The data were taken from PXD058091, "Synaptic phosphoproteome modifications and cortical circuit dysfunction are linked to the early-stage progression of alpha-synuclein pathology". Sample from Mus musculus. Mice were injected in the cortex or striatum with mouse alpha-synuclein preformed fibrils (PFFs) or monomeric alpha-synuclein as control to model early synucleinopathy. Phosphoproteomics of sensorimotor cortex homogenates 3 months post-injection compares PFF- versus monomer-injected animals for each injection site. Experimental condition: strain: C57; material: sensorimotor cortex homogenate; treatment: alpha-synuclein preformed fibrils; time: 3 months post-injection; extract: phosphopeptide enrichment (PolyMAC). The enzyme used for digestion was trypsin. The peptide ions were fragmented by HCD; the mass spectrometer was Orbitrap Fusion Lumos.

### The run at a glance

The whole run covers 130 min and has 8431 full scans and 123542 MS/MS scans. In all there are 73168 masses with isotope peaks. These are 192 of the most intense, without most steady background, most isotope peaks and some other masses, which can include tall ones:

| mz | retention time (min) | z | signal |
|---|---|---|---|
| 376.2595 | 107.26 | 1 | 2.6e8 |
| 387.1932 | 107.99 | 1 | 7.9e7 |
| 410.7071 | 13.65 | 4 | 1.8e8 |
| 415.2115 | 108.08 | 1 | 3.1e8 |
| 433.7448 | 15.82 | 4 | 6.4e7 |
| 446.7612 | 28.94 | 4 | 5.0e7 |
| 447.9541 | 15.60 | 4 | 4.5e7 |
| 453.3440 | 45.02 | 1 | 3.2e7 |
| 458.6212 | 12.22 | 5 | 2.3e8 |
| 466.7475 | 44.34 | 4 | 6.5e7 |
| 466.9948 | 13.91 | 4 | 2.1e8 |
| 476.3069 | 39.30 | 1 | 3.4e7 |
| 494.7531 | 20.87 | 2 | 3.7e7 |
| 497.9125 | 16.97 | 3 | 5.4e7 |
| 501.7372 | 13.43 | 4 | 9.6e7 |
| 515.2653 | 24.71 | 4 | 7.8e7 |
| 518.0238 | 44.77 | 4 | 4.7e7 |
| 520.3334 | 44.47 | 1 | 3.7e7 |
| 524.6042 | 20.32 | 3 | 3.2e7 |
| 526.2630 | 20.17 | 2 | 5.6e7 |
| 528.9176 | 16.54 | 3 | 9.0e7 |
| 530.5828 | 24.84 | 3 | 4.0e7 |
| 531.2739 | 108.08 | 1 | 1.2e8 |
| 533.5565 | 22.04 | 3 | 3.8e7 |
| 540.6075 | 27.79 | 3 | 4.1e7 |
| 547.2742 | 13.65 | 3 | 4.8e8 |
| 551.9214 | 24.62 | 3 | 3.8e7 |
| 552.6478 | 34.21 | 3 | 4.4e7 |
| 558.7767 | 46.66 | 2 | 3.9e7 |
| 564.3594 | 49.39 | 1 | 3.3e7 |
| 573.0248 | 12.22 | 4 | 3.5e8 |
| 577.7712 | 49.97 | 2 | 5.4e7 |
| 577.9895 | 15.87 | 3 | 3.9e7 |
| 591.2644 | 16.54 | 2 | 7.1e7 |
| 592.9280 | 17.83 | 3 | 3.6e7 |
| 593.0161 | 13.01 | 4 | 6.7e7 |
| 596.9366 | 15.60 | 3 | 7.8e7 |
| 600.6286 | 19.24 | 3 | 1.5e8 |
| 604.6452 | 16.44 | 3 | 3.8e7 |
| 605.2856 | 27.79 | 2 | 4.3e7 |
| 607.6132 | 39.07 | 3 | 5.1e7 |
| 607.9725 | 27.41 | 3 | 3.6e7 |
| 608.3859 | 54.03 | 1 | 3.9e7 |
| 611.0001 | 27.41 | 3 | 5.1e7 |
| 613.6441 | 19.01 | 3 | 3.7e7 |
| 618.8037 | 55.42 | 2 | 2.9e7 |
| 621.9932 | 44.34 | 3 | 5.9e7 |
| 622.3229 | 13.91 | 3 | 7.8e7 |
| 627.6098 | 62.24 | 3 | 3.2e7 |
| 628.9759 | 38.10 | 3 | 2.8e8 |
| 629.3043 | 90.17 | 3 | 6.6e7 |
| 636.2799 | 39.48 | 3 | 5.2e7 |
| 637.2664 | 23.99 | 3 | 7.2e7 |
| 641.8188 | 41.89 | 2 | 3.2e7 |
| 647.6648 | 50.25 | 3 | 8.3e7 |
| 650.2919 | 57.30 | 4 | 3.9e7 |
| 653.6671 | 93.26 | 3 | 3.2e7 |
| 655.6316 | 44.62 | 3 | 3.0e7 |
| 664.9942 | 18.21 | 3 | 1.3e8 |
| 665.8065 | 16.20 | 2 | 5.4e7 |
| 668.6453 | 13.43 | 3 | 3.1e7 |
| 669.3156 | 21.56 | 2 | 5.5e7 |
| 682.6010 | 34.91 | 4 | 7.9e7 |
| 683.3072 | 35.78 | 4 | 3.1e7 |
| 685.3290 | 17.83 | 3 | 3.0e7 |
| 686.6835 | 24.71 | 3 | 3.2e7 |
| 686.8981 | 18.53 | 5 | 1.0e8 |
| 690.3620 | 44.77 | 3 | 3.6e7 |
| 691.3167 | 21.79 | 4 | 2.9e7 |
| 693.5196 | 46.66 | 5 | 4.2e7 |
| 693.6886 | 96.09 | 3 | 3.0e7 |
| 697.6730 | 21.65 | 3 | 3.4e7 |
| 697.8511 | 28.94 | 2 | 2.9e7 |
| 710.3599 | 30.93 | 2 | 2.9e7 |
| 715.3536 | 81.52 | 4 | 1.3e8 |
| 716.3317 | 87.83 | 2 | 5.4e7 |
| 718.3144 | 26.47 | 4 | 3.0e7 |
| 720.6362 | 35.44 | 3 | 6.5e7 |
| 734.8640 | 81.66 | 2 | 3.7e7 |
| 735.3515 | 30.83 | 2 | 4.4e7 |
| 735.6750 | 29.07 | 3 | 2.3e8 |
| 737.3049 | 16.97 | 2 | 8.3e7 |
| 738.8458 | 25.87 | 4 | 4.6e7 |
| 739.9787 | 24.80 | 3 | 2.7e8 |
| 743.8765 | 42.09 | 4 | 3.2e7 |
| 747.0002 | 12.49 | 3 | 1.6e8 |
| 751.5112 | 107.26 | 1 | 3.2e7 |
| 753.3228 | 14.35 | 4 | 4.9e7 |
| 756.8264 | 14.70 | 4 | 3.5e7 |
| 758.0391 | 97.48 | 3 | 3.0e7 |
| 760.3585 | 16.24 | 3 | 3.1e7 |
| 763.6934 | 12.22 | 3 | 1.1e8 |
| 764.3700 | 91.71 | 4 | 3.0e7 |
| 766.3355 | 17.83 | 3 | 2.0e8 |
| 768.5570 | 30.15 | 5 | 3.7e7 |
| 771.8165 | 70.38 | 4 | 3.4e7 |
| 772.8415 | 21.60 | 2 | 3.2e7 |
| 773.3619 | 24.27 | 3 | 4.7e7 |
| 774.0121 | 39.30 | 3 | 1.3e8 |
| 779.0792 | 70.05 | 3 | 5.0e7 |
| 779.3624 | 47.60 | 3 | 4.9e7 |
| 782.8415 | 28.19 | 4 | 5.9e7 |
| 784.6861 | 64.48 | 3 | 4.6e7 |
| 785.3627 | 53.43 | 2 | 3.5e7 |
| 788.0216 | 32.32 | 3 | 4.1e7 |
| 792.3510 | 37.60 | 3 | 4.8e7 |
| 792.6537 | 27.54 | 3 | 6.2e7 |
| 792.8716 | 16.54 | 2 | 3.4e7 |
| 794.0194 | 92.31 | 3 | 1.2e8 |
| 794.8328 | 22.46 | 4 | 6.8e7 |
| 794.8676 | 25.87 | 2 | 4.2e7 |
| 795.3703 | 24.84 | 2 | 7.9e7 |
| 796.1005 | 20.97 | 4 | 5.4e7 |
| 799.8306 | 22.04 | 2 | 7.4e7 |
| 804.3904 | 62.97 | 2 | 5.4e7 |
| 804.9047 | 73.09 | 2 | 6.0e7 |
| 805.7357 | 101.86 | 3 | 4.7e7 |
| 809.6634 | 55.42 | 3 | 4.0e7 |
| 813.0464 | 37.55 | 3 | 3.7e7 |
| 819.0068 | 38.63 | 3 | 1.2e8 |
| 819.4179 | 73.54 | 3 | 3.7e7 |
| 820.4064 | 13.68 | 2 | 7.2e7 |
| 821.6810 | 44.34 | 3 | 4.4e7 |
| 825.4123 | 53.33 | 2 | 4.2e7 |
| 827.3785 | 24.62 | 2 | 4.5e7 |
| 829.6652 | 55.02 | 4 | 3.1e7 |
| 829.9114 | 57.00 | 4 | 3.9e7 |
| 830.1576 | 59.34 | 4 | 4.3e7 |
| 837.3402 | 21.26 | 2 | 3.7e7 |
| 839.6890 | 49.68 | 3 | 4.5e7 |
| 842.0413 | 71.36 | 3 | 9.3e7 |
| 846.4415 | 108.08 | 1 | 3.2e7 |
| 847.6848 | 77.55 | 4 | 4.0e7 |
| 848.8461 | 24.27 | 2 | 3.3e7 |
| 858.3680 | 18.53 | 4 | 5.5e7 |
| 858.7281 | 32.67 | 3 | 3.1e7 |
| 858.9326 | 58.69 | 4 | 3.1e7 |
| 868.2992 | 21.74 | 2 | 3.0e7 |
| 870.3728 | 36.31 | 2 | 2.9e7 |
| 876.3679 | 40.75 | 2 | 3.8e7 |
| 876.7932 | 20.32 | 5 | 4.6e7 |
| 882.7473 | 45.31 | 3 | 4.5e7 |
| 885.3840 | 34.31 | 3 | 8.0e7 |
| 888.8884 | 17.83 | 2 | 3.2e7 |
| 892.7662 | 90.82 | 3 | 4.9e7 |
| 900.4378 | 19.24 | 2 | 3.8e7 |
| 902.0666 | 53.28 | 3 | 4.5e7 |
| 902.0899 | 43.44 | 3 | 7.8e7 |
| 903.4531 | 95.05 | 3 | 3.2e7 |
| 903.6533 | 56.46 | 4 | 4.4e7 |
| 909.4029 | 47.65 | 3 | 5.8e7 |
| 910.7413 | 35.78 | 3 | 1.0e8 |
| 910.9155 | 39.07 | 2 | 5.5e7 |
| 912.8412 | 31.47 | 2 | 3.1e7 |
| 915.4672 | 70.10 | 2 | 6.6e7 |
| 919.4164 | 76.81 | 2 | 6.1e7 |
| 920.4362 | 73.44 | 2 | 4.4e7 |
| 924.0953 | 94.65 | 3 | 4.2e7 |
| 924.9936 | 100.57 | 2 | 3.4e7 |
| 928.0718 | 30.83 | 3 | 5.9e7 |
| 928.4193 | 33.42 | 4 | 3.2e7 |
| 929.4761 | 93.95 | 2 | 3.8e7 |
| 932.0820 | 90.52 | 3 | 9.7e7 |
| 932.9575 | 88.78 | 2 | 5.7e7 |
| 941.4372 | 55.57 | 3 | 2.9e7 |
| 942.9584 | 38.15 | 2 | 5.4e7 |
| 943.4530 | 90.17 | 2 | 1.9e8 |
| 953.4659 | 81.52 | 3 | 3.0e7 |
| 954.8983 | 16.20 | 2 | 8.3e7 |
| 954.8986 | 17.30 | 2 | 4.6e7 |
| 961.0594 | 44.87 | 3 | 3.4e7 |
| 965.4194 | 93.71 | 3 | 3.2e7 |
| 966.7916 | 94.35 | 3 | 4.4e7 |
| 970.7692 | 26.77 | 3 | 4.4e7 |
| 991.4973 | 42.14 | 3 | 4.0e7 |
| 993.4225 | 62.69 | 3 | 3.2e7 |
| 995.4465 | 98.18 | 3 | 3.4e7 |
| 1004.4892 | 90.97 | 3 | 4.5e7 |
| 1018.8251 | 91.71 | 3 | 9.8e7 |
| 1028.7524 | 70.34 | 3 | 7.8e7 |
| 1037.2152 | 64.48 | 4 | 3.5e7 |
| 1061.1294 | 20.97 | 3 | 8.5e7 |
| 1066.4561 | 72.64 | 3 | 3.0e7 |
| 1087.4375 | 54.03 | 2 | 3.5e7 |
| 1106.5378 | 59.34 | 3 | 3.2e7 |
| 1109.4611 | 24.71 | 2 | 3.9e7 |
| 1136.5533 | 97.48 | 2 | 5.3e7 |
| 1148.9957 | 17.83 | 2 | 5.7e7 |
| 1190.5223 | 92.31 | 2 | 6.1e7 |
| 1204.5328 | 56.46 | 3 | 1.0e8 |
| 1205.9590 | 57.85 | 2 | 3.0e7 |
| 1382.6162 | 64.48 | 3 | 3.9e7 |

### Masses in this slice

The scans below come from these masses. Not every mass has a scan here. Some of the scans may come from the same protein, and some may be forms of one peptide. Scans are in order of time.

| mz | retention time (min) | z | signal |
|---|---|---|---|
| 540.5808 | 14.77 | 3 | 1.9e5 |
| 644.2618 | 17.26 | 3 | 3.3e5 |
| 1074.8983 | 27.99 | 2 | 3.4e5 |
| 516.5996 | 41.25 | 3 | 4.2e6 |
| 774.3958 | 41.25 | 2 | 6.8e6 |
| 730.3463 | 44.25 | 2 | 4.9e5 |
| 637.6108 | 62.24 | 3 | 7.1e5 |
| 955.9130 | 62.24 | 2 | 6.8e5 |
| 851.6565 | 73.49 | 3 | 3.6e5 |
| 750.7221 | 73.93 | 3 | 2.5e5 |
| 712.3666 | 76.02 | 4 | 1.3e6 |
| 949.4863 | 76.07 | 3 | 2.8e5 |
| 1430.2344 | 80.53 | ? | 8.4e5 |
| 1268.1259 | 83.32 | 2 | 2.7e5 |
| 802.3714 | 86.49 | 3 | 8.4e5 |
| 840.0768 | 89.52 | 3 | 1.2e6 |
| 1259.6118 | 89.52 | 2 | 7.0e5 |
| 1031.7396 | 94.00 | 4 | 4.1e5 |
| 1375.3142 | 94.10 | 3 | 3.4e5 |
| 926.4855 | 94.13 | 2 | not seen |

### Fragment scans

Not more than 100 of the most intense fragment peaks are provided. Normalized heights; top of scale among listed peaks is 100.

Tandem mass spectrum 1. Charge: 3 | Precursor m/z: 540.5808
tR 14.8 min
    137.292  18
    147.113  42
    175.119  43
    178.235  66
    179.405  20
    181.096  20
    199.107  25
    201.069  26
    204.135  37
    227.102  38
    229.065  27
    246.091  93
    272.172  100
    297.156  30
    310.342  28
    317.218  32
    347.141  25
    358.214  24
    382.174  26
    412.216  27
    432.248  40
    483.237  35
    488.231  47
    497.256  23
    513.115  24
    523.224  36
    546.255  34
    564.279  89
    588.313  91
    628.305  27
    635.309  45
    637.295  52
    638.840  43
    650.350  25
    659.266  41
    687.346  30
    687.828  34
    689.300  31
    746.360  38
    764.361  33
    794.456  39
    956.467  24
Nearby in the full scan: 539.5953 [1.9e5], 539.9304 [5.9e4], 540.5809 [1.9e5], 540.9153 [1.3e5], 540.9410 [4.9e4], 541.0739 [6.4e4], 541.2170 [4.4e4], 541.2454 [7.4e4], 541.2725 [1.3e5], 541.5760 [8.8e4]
Assignment: MNTPSQS[Phospho]PHKDLGK (probable); MNTPS[Phospho]QSPHKDLGK (outside chance)
The site of the modification is ambiguous.
Fragment matches, taking the likeliest candidate:
147.113,y(1)
204.135,y(2)
229.065,b(2)-NH3
246.091,b(2)
317.218,y(3)
347.141,b(3)
432.248,y(4)
588.313,y(11)-H3PO4++
628.305,y(11)-H2O++
637.295,y(11)++
638.840,y(12)-H3PO4++
687.828,y(12)++
794.456,y(7)

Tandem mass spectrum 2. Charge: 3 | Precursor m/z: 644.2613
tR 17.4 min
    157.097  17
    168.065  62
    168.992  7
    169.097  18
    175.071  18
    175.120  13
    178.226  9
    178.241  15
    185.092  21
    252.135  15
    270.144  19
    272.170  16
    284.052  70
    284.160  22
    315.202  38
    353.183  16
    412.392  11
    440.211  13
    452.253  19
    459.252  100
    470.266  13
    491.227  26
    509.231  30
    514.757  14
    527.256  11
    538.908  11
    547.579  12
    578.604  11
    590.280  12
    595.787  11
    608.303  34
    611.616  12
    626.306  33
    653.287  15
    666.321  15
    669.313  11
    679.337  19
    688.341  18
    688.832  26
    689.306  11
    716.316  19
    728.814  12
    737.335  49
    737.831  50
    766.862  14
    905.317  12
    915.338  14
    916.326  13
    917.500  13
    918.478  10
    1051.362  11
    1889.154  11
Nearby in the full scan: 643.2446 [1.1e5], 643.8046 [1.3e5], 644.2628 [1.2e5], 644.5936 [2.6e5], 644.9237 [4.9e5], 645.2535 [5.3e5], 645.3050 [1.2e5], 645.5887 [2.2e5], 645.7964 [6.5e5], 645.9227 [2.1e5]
Assignment: not identified

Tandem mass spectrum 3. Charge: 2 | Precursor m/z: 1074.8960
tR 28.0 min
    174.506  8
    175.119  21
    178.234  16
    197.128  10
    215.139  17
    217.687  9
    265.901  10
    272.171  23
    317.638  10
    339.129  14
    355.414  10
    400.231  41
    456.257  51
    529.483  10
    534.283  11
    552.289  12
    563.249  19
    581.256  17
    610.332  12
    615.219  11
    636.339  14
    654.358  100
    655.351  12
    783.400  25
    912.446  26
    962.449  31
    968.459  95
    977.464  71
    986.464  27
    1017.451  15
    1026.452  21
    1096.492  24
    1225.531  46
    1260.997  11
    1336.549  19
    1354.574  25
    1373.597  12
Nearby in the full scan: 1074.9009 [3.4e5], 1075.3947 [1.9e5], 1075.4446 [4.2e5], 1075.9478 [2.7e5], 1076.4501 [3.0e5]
Assignment: ELES[Phospho]GTEES[Phospho]DEEPTPSPR (probable)
Fragment matches:
175.119,y(1)
215.139,a(2)
272.171,y(2)
456.257,y(4)
654.358,y(6)
783.400,y(7)
912.446,y(8)
1096.492,y(10)-H3PO4
1225.531,y(11)-H3PO4
1354.574,y(12)-H3PO4

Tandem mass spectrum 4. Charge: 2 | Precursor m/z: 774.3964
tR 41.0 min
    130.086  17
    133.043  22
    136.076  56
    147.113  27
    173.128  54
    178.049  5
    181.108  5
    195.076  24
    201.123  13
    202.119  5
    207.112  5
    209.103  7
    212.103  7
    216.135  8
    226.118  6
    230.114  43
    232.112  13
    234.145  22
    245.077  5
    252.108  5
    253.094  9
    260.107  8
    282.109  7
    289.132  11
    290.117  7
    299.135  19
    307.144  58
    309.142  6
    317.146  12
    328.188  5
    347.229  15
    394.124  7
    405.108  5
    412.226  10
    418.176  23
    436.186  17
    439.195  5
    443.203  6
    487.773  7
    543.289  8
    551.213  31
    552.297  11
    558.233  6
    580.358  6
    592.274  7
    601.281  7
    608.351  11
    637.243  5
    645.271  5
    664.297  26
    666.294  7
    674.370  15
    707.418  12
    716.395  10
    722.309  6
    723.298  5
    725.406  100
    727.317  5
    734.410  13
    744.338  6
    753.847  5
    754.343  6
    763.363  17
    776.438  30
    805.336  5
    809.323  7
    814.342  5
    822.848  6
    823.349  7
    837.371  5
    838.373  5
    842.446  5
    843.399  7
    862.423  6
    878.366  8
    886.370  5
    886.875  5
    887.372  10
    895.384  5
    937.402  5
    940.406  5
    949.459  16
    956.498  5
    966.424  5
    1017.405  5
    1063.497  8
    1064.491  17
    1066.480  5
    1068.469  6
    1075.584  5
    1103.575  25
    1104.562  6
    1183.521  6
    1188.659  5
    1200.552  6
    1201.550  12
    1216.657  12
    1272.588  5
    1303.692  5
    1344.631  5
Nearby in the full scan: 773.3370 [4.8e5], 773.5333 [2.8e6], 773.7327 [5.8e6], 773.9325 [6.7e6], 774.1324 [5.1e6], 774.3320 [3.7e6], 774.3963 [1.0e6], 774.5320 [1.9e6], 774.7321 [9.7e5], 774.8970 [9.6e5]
Assignment: RAPSPVVS[Phospho]PTELSK (secure)
Fragment matches:
130.086,y(1)-NH3
147.113,y(1)
216.135,y(2)-H2O
234.145,y(2)
347.229,y(3)
412.226,b(4)
487.773,b(10)-H3PO4++
552.297,b(11)-H3PO4++
580.358,a(6)
592.274,b(11)-H2O++
601.281,b(11)++
608.351,b(6)
674.370,y(6)
707.418,b(7)
725.406,p-H3PO4++
776.438,b(8)-H3PO4
823.349,y(7)-H2O
1103.575,b(11)-H3PO4
1201.550,b(11)
1216.657,b(12)-H3PO4
1303.692,b(13)-H3PO4

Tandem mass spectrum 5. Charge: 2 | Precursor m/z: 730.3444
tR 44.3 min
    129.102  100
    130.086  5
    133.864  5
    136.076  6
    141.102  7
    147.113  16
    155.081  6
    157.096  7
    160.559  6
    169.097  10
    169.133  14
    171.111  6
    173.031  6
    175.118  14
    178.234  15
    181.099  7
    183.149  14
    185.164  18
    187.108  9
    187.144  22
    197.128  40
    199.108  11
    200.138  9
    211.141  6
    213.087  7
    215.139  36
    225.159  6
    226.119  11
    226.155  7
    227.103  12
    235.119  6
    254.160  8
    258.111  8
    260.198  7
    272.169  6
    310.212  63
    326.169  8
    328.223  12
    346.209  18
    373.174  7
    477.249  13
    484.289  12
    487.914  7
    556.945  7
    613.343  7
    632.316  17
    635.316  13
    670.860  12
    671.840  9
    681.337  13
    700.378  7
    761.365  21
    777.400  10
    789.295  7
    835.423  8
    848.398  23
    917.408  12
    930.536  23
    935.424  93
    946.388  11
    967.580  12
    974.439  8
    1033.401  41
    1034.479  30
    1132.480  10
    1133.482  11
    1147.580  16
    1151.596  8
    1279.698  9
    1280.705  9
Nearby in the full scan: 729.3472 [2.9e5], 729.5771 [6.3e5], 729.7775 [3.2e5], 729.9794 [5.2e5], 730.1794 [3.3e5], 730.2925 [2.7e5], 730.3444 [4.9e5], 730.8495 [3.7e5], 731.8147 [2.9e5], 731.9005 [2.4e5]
Assignment: ITLVSSGS[Phospho]GTMGAAK (favoured); ITLVSS[Phospho]GSGTMGAAK (outside chance)
The site of the modification is ambiguous.
Fragment matches, taking the likeliest candidate:
129.102,y(1)-H2O
130.086,y(1)-NH3
147.113,y(1)
169.097,int. VS-H2O
187.108,int. VS
187.144,a(2)
197.128,b(2)-H2O
200.138,y(2)-H2O
215.139,b(2)
310.212,b(3)-H2O
328.223,b(3)
346.209,y(4)
477.249,y(5)
635.316,y(7)
761.365,y(9)-H3PO4
848.398,y(10)-H3PO4
935.424,y(11)-H3PO4
1033.401,y(11)
1132.480,y(12)
1133.482,y(12) isotope
1147.580,y(13)-H3PO4

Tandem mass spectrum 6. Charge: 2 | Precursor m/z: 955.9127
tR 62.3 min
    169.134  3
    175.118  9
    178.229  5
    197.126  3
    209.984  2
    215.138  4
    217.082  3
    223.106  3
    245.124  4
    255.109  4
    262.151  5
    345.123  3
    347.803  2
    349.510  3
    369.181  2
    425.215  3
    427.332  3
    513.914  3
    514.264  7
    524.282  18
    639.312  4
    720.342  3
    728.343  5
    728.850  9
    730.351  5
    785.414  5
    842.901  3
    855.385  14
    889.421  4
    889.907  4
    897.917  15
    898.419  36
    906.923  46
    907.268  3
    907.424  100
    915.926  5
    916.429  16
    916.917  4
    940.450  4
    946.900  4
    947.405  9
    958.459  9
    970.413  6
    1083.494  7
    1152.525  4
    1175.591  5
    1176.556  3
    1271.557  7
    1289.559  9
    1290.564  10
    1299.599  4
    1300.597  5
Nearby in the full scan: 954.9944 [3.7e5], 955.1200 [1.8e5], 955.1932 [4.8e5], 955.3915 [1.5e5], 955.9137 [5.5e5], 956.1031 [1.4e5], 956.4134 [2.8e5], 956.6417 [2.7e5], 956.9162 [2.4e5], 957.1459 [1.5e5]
Assignment: ELDRFS[Phospho]LDSEDVYSR (secure)
Fragment matches:
175.118,y(1)
215.138,a(2)
245.124,y(2)-NH3
262.151,y(2)
425.215,y(3)
514.264,b(4)
524.282,y(4)
639.312,y(5)
728.343,y(12)-H3PO4++
730.351,b(6)-H3PO4
855.385,y(7)
906.923,p-H3PO4++
907.424,p-H3PO4++ isotope
946.900,p-H2O++
947.405,p-NH3++
958.459,b(8)-H3PO4
970.413,y(8)
1083.494,y(9)
1152.525,y(10)-H3PO4
1289.559,b(11)-H3PO4
1290.564,b(11)-H3PO4 isotope
1299.599,y(11)-H3PO4
1300.597,y(11)-H3PO4 isotope

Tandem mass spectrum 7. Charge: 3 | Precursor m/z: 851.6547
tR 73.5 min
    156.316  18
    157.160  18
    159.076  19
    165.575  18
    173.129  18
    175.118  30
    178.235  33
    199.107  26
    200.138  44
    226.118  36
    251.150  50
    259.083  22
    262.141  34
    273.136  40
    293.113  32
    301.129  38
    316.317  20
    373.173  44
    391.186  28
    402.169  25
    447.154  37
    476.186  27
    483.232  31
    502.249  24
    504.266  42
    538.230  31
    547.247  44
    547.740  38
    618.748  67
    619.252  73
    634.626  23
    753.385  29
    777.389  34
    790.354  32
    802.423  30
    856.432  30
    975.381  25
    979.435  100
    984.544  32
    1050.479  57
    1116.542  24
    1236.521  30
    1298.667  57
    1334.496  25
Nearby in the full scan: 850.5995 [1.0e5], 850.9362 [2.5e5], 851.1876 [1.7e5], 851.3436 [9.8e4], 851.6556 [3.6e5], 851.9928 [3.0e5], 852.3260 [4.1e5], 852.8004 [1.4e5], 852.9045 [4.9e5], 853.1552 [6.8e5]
Assignment: HYTVGS[Phospho]YDS[Phospho]FDAASDC[Carbamidomethyl]IIEDK (favoured); HYT[Phospho]VGSYDS[Phospho]FDAASDC[Carbamidomethyl]IIEDK (outside chance); HYTVGS[Phospho]Y[Phospho]DSFDAASDC[Carbamidomethyl]IIEDK (outside chance)
The site of the modification is ambiguous.
Fragment matches, taking the likeliest candidate:
262.141,y(2)
273.136,a(2)
301.129,b(2)
373.173,y(3)-H2O
391.186,y(3)
402.169,b(3)
483.232,b(4)-H2O
504.266,y(4)
777.389,y(6)
790.354,b(7)-H3PO4
979.435,y(8)
1050.479,y(9)
1236.521,y(11)
1334.496,b(11)-H3PO4

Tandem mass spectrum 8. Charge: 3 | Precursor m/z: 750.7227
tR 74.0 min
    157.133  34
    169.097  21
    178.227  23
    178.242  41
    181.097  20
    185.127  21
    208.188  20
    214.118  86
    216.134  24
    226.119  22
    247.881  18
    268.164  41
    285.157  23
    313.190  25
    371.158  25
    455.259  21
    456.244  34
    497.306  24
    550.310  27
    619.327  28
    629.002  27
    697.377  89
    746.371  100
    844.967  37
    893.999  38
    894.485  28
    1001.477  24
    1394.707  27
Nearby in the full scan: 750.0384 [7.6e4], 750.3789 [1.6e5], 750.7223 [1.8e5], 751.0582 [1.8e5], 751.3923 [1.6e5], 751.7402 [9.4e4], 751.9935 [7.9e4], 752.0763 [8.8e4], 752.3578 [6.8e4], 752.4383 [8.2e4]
Assignment: VNVALVYPPTPTVIS[Phospho]PC[Carbamidomethyl]SKK (favoured); VNVALVYPPT[Phospho]PTVISPC[Carbamidomethyl]SKK (outside chance); VNVALVYPPTPT[Phospho]VISPC[Carbamidomethyl]SKK (outside chance)
The site of the modification is ambiguous.
Fragment matches, taking the likeliest candidate:
214.118,b(2)
285.157,int. NVA
313.190,b(3)
497.306,b(5)
619.327,y(5)
697.377,y(13)-H3PO4++
746.371,y(13)++

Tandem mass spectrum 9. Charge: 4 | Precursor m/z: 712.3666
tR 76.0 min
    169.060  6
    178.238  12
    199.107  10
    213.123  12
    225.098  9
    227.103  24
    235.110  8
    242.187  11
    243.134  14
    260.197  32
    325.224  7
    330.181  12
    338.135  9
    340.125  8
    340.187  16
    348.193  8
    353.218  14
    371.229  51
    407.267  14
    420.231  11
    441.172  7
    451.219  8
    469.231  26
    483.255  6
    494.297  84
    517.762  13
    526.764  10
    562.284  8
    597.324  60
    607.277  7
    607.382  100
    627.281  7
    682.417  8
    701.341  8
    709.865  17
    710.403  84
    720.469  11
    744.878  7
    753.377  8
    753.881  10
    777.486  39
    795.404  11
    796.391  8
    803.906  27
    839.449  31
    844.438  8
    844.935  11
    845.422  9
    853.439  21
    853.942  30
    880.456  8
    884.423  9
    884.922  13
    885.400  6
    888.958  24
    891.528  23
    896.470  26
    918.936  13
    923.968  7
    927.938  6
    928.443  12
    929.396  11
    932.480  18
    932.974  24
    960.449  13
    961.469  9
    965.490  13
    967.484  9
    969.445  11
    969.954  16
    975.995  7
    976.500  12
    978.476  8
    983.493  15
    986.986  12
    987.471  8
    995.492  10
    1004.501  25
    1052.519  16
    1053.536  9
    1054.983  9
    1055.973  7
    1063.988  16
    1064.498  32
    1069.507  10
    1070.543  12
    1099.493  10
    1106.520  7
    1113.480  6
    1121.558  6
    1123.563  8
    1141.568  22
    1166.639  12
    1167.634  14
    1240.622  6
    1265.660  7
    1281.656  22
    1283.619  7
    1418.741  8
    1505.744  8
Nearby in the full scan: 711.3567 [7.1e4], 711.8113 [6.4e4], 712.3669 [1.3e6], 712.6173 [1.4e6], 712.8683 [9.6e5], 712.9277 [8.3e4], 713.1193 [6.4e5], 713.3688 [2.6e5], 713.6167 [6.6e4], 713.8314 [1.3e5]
Assignment: KIEPELEGSSAVTSHDSSTNGLISFIK (secure)
Fragment matches:
199.107,int. EP-CO
225.098,int. SH
227.103,int. EP
242.187,b(2)
243.134,int. IE
260.197,y(2)
330.181,int. ISF-H2O
340.125,int. SHD
340.187,int. IEP
348.193,int. ISF
353.218,b(3)-H2O
371.229,b(3)
407.267,y(3)
420.231,b(7)++
441.172,int. TSHD
469.231,int. IEPE
483.255,b(9)-H2O++
494.297,y(4)
526.764,b(10)-H2O++
562.284,b(11)-H2O++
597.324,b(5)
607.382,y(5)
682.417,a(6)
701.341,y(13)-NH3++
709.865,y(13)++
710.403,b(6)
720.469,y(6)
744.878,y(14)-NH3++
753.377,y(14)++
753.881,y(14)++ isotope
777.486,y(7)
795.404,y(15)-NH3++
803.906,y(15)++
839.449,b(7)
844.438,y(16)-H2O++
844.935,y(16)-NH3++
853.439,y(16)++
853.942,y(16)++ isotope
880.456,y(17)-NH3++
884.423,b(17)++
884.922,b(17)++ isotope
888.958,y(17)++
891.528,y(8)
896.470,b(8)
918.936,b(18)-H2O++
923.968,y(18)-NH3++
927.938,b(18)++
928.443,b(18)++ isotope
932.480,y(18)++
932.974,y(18)++ isotope
965.490,b(9)-H2O
967.484,y(19)-NH3++
969.445,b(19)-H2O++
969.954,b(19)-NH3++
975.995,y(19)++
976.500,y(19)++ isotope
978.476,b(19)++
983.493,b(9)
995.492,y(20)-H2O++
1004.501,y(20)++
1052.519,b(10)-H2O
1054.983,b(21)-H2O++
1063.988,b(21)++
1064.498,b(21)++ isotope
1070.543,b(10)
1123.563,b(11)-H2O
1141.568,b(11)
1166.639,y(11)
1167.634,y(11) isotope
1240.622,b(12)
1281.656,y(12)
1418.741,y(13)
1505.744,y(14)

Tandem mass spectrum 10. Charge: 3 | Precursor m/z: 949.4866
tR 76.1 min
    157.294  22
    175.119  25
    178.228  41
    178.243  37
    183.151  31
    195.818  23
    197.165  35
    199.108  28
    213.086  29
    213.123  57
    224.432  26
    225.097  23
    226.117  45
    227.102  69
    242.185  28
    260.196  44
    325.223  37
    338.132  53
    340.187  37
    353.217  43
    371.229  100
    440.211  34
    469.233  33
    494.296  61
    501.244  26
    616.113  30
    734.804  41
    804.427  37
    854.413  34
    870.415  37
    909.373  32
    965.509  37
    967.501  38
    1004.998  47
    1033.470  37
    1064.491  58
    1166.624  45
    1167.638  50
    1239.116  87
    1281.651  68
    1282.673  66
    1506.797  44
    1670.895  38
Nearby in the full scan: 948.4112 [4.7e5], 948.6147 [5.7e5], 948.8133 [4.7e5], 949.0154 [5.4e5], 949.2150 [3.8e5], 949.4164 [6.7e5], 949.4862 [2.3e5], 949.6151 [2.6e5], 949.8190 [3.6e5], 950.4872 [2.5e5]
The same neutral mass as scan 9, at another charge and at about the same time. Recurring here: scan 9's b(2), b(3), y(2), y(4), y(11) and y(12).
Assignment: KIEPELEGSSAVTSHDSSTNGLISFIK (uncertain)
Fragment matches:
242.185,b(2)
260.196,y(2)
340.187,int. IEP
353.217,b(3)-H2O
371.229,b(3)
494.296,y(4)
1166.624,y(11)
1281.651,y(12)

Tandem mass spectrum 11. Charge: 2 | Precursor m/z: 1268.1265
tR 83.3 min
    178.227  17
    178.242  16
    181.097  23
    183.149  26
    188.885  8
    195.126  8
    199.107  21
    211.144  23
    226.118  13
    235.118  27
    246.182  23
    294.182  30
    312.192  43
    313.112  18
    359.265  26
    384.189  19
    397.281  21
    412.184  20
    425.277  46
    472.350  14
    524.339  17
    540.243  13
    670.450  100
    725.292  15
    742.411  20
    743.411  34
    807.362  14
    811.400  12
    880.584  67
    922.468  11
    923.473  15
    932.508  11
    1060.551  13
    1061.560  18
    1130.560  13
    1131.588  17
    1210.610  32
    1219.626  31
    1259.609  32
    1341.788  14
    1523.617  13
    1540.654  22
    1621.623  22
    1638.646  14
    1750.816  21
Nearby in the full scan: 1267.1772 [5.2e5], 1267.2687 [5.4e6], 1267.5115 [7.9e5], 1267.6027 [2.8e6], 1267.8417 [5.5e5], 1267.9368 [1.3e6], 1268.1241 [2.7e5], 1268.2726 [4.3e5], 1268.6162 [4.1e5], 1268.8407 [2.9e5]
Assignment: QSNVEDS[Phospho]PEKTC[Carbamidomethyl]SIPIPTIIVK (favoured); QSNVEDSPEKTC[Carbamidomethyl]S[Phospho]IPIPTIIVK (outside chance); QSNVEDSPEKT[Phospho]C[Carbamidomethyl]SIPIPTIIVK (outside chance)
The site of the modification is ambiguous.
Fragment matches, taking the likeliest candidate:
246.182,y(2)
294.182,int. IPT-H2O
312.192,int. IPT
313.112,b(3)-NH3
359.265,y(3)
412.184,b(4)-NH3
425.277,int. IPTI
472.350,y(4)
540.243,b(5)-H2O
670.450,y(6)
880.584,y(8)
923.473,y(16)-NH3++
1259.609,p-NH3++
1341.788,y(12)
1638.646,b(14)-NH3

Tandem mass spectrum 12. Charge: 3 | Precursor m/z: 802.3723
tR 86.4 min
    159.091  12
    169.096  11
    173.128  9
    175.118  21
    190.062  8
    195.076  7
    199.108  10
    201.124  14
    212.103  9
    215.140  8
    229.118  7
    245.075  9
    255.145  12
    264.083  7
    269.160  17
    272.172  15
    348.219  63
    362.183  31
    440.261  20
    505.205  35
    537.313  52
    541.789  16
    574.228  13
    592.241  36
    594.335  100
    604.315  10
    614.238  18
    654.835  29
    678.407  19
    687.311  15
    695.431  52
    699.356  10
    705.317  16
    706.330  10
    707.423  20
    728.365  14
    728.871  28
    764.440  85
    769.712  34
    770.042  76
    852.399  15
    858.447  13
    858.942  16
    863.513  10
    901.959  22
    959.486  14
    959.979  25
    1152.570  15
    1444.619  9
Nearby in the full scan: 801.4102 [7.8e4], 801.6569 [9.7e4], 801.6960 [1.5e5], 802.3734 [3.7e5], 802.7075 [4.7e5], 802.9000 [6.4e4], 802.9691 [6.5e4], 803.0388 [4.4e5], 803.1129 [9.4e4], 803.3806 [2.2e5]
Assignment: NS[Phospho]PAFLSTDLGDEDVGLGPPAPR (favoured); NSPAFLS[Phospho]TDLGDEDVGLGPPAPR (outside chance)
The site of the modification is ambiguous.
Fragment matches, taking the likeliest candidate:
175.118,y(1)
255.145,y(2)-NH3
269.160,y(5)++
272.172,y(2)
440.261,y(4)
537.313,y(5)
594.335,y(6)
699.356,b(7)-H3PO4
707.423,y(7)
764.440,y(8)
769.712,p-H3PO4+++
770.042,p-H3PO4+++ isotope
863.513,y(9)
1444.619,b(14)-H3PO4

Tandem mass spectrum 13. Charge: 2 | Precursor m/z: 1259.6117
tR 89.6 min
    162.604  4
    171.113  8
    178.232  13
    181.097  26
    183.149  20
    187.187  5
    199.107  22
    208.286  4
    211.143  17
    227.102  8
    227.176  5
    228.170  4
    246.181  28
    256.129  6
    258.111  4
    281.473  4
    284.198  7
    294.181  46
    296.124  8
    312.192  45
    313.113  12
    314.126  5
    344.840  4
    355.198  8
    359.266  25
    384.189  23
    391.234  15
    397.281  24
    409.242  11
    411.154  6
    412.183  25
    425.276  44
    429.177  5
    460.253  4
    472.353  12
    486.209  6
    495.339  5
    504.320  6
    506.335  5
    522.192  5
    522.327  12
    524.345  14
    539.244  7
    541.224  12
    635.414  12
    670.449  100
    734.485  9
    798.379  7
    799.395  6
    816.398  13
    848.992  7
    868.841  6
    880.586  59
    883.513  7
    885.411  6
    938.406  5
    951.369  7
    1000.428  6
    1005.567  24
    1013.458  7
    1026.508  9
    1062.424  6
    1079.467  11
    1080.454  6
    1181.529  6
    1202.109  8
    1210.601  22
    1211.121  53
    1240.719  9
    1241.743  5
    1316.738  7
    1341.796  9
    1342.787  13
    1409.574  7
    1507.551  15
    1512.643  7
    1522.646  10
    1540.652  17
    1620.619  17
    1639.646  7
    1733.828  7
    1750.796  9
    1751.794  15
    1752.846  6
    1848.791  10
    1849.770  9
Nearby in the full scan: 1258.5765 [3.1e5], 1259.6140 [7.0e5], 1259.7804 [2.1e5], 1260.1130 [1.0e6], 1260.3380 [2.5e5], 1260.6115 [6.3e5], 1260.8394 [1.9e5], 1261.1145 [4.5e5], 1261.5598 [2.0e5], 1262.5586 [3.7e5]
Assignment: [Gln->pyro-Glu]-QSNVEDS[Phospho]PEKTC[Carbamidomethyl]SIPIPTIIVK (probable)
Fragment matches:
228.170,y(2)-H2O
246.181,y(2)
294.181,int. IPT-H2O
312.192,int. IPT
313.113,b(3)
355.198,int. PEK
359.266,y(3)
384.189,a(4)
409.242,int. PIPT
412.183,b(4)
425.276,int. IPTI
472.353,y(4)
522.192,int. S[Phospho]PEK
522.327,int. PIPTI
524.345,int. PTIIV
541.224,b(5)
635.414,int. PIPTII
670.449,y(6)
880.586,y(8)
951.369,b(9)-H3PO4
1079.467,b(10)-H3PO4
1240.719,y(11)
1341.796,y(12)
1507.551,b(13)-H2O
1540.652,b(14)-H3PO4
1620.619,b(14)-H2O
1750.796,b(16)-H3PO4
1751.794,b(16)-H3PO4 isotope
1848.791,b(16)

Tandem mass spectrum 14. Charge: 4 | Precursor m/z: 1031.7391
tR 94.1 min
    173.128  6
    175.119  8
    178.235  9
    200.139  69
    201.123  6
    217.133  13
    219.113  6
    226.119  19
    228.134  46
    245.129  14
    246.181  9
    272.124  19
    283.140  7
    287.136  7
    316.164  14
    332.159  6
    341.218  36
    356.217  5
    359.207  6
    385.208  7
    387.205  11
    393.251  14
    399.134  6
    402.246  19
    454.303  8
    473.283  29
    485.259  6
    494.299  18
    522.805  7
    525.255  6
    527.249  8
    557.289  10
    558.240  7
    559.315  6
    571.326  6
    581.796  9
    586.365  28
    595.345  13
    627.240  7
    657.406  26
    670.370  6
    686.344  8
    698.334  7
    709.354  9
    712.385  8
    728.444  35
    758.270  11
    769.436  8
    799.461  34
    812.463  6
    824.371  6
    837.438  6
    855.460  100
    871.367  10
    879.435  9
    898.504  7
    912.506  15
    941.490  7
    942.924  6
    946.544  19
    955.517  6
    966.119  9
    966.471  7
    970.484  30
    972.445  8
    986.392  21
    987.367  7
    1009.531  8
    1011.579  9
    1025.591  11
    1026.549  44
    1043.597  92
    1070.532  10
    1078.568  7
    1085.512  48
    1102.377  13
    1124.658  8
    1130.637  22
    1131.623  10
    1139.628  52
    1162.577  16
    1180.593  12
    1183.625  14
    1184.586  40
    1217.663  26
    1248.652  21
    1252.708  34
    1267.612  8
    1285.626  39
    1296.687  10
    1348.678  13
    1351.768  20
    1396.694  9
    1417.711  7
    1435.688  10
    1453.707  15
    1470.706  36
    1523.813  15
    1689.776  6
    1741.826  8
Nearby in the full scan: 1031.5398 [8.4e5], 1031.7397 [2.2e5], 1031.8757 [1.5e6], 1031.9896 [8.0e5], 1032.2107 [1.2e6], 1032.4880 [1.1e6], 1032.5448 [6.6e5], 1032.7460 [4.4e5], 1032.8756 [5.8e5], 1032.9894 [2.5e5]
Assignment: SSQGS[Phospho]SMEIDPQATEPGQLRPDDSLTVSSPFAAAIAGAVR (outside chance); S[Phospho]SQGSSMEIDPQATEPGQLRPDDSLTVSSPFAAAIAGAVR (outside chance); SSQGSS[Phospho]MEIDPQATEPGQLRPDDSLTVSSPFAAAIAGAVR (outside chance); SS[Phospho]QGSSMEIDPQATEPGQLRPDDSLTVSSPFAAAIAGAVR (outside chance)
The site of the modification is ambiguous.
Fragment matches, taking the likeliest candidate:
175.119,y(1)
272.124,int. SSP
283.140,int. PGQ
316.164,int. PFA
332.159,int. SPF
356.217,y(8)-NH3++
387.205,int. PFAA
402.246,y(4)
473.283,y(5)
527.249,int. PQATE
571.326,int. PFAAAI
586.365,y(6)
657.406,y(7)
728.444,y(8)
946.544,y(10)
1043.597,y(11)
1102.377,b(10)
1130.637,y(12)
1217.663,y(13)
1248.652,y(25)++
Likely co-fragmented peptide: NIILEEGKEILVGDVGQTVDDPYTTFVK [z=3] - b(2) 228.134, y(2) 246.181, b(3) 341.218, y(3) 393.251, b(4) 454.303, y(4) 494.299, y(5) 595.345, b(6) 712.385, y(7) 855.460, y(8) 970.484, b(9) 1026.549, y(9) 1085.512, b(10) 1139.628, y(10) 1184.586, b(11) 1252.708, y(11) 1285.626, y(13) 1470.706, y(16) 1741.826

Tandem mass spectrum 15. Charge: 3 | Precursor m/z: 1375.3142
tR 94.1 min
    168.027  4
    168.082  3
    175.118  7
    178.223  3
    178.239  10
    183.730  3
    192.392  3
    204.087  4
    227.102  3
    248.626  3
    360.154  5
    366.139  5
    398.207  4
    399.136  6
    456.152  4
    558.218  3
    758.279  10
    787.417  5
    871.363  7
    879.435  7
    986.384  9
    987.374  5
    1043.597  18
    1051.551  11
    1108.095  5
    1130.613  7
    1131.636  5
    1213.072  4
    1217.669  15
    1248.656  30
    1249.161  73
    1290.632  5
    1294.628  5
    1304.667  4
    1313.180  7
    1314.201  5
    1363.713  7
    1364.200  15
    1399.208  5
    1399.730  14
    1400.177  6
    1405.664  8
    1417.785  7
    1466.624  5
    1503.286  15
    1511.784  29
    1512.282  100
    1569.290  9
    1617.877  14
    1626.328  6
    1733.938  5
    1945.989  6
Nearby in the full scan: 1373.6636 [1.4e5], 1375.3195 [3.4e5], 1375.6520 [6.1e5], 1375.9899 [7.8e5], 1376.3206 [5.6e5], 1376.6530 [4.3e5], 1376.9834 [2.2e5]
Assignment: SSQGSS[Phospho]MEIDPQATEPGQLRPDDSLTVSSPFAAAIAGAVR (outside chance); SSQGS[Phospho]SMEIDPQATEPGQLRPDDSLTVSSPFAAAIAGAVR (outside chance); S[Phospho]SQGSSMEIDPQATEPGQLRPDDSLTVSSPFAAAIAGAVR (outside chance); SS[Phospho]QGSSMEIDPQATEPGQLRPDDSLTVSSPFAAAIAGAVR (outside chance)
The site of the modification is ambiguous.
Fragment matches, taking the likeliest candidate:
175.118,y(1)
360.154,b(4)
1043.597,y(11)
1130.613,y(12)
1217.669,y(13)
1248.656,y(25)++
1249.161,y(25)++ isotope
1304.667,y(26)-NH3++
1313.180,y(26)++
1363.713,y(27)++
1399.208,y(28)++
1417.785,y(15)
1503.286,y(30)-NH3++
1511.784,y(30)++
1512.282,y(30)++ isotope
1569.290,y(31)++
1617.877,y(17)

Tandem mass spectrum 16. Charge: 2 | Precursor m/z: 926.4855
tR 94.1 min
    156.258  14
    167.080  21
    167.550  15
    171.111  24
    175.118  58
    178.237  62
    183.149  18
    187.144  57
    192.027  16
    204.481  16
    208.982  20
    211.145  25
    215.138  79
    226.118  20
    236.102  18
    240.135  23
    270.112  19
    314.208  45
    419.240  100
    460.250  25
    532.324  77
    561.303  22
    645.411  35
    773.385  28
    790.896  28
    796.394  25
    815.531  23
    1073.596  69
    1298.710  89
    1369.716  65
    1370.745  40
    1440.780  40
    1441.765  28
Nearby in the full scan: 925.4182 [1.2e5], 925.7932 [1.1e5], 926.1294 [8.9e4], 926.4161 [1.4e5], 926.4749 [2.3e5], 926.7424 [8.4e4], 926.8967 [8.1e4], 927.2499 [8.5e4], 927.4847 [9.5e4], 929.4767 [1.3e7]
Assignment: TIVAAGS[Phospho]VEEAVILPFR (secure)
Fragment matches:
171.111,int. VA
175.118,y(1)
183.149,int. LP-CO
187.144,a(2)
211.145,int. LP
215.138,b(2)
314.208,b(3)
419.240,y(3)
532.324,y(4)
645.411,y(5)
1073.596,y(9)
1298.710,y(12)-H3PO4
1440.780,y(14)-H3PO4

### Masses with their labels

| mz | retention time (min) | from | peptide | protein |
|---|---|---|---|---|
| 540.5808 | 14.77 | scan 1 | MNTPSQS[Phospho]PHKDLGK (site uncertain) | Map3k4 |
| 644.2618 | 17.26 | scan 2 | not assigned | - |
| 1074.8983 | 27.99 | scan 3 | ELES[Phospho]GTEES[Phospho]DEEPTPSPR | Map3k4 |
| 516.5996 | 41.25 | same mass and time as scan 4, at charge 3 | RAPSPVVS[Phospho]PTELSK | Shank2 |
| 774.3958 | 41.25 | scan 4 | RAPSPVVS[Phospho]PTELSK | Shank2 |
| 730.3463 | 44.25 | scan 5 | ITLVSSGS[Phospho]GTMGAAK (site uncertain) | Flot1 |
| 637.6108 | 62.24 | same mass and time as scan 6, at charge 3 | ELDRFS[Phospho]LDSEDVYSR | Shank2 |
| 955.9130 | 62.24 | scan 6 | ELDRFS[Phospho]LDSEDVYSR | Shank2 |
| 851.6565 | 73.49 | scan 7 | HYTVGS[Phospho]YDS[Phospho]FDAASDC[Carbamidomethyl]IIEDK (site uncertain) | Shank2 |
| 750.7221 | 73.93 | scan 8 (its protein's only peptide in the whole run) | VNVALVYPPTPTVIS[Phospho]PC[Carbamidomethyl]SKK (site uncertain) | Mfhas1 (rests on one peptide) |
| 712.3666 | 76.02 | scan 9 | KIEPELEGSSAVTSHDSSTNGLISFIK | Gpi |
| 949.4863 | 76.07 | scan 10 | KIEPELEGSSAVTSHDSSTNGLISFIK (uncertain) | Gpi, if the peptide is right |
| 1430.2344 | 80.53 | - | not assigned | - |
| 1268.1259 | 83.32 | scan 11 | QSNVEDS[Phospho]PEKTC[Carbamidomethyl]SIPIPTIIVK (site uncertain) | Shank2 |
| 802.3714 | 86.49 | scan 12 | NS[Phospho]PAFLSTDLGDEDVGLGPPAPR (site uncertain) | Shank2 |
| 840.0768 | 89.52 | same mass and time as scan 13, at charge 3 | [Gln->pyro-Glu]-QSNVEDS[Phospho]PEKTC[Carbamidomethyl]SIPIPTIIVK | Shank2 |
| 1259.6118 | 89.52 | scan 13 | [Gln->pyro-Glu]-QSNVEDS[Phospho]PEKTC[Carbamidomethyl]SIPIPTIIVK | Shank2 |
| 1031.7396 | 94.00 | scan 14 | SSQGS[Phospho]SMEIDPQATEPGQLRPDDSLTVSSPFAAAIAGAVR (site uncertain) | Shank2 |
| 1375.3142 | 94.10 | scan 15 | SSQGSS[Phospho]MEIDPQATEPGQLRPDDSLTVSSPFAAAIAGAVR (site uncertain) | Shank2 |
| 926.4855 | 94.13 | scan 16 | TIVAAGS[Phospho]VEEAVILPFR | Shank2 |

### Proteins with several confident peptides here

- Scans 1 and 3: 2 peptides of Mitogen-activated protein kinase kinase kinase 4 (Map3k4, O08648). These scans cover residues 110-123 and 446-463 of its 1597 residues.
- Scans 4, 6, 7, 11, 12, 13, 14, 15 and 16: 7 peptides of SH3 and multiple ankyrin repeat domains protein 2 (Shank2, Q80Z38). These scans cover residues 226-246, 581-595, 642-663, 673-712, 723-745, 999-1015 and 1331-1344 of its 1476 residues.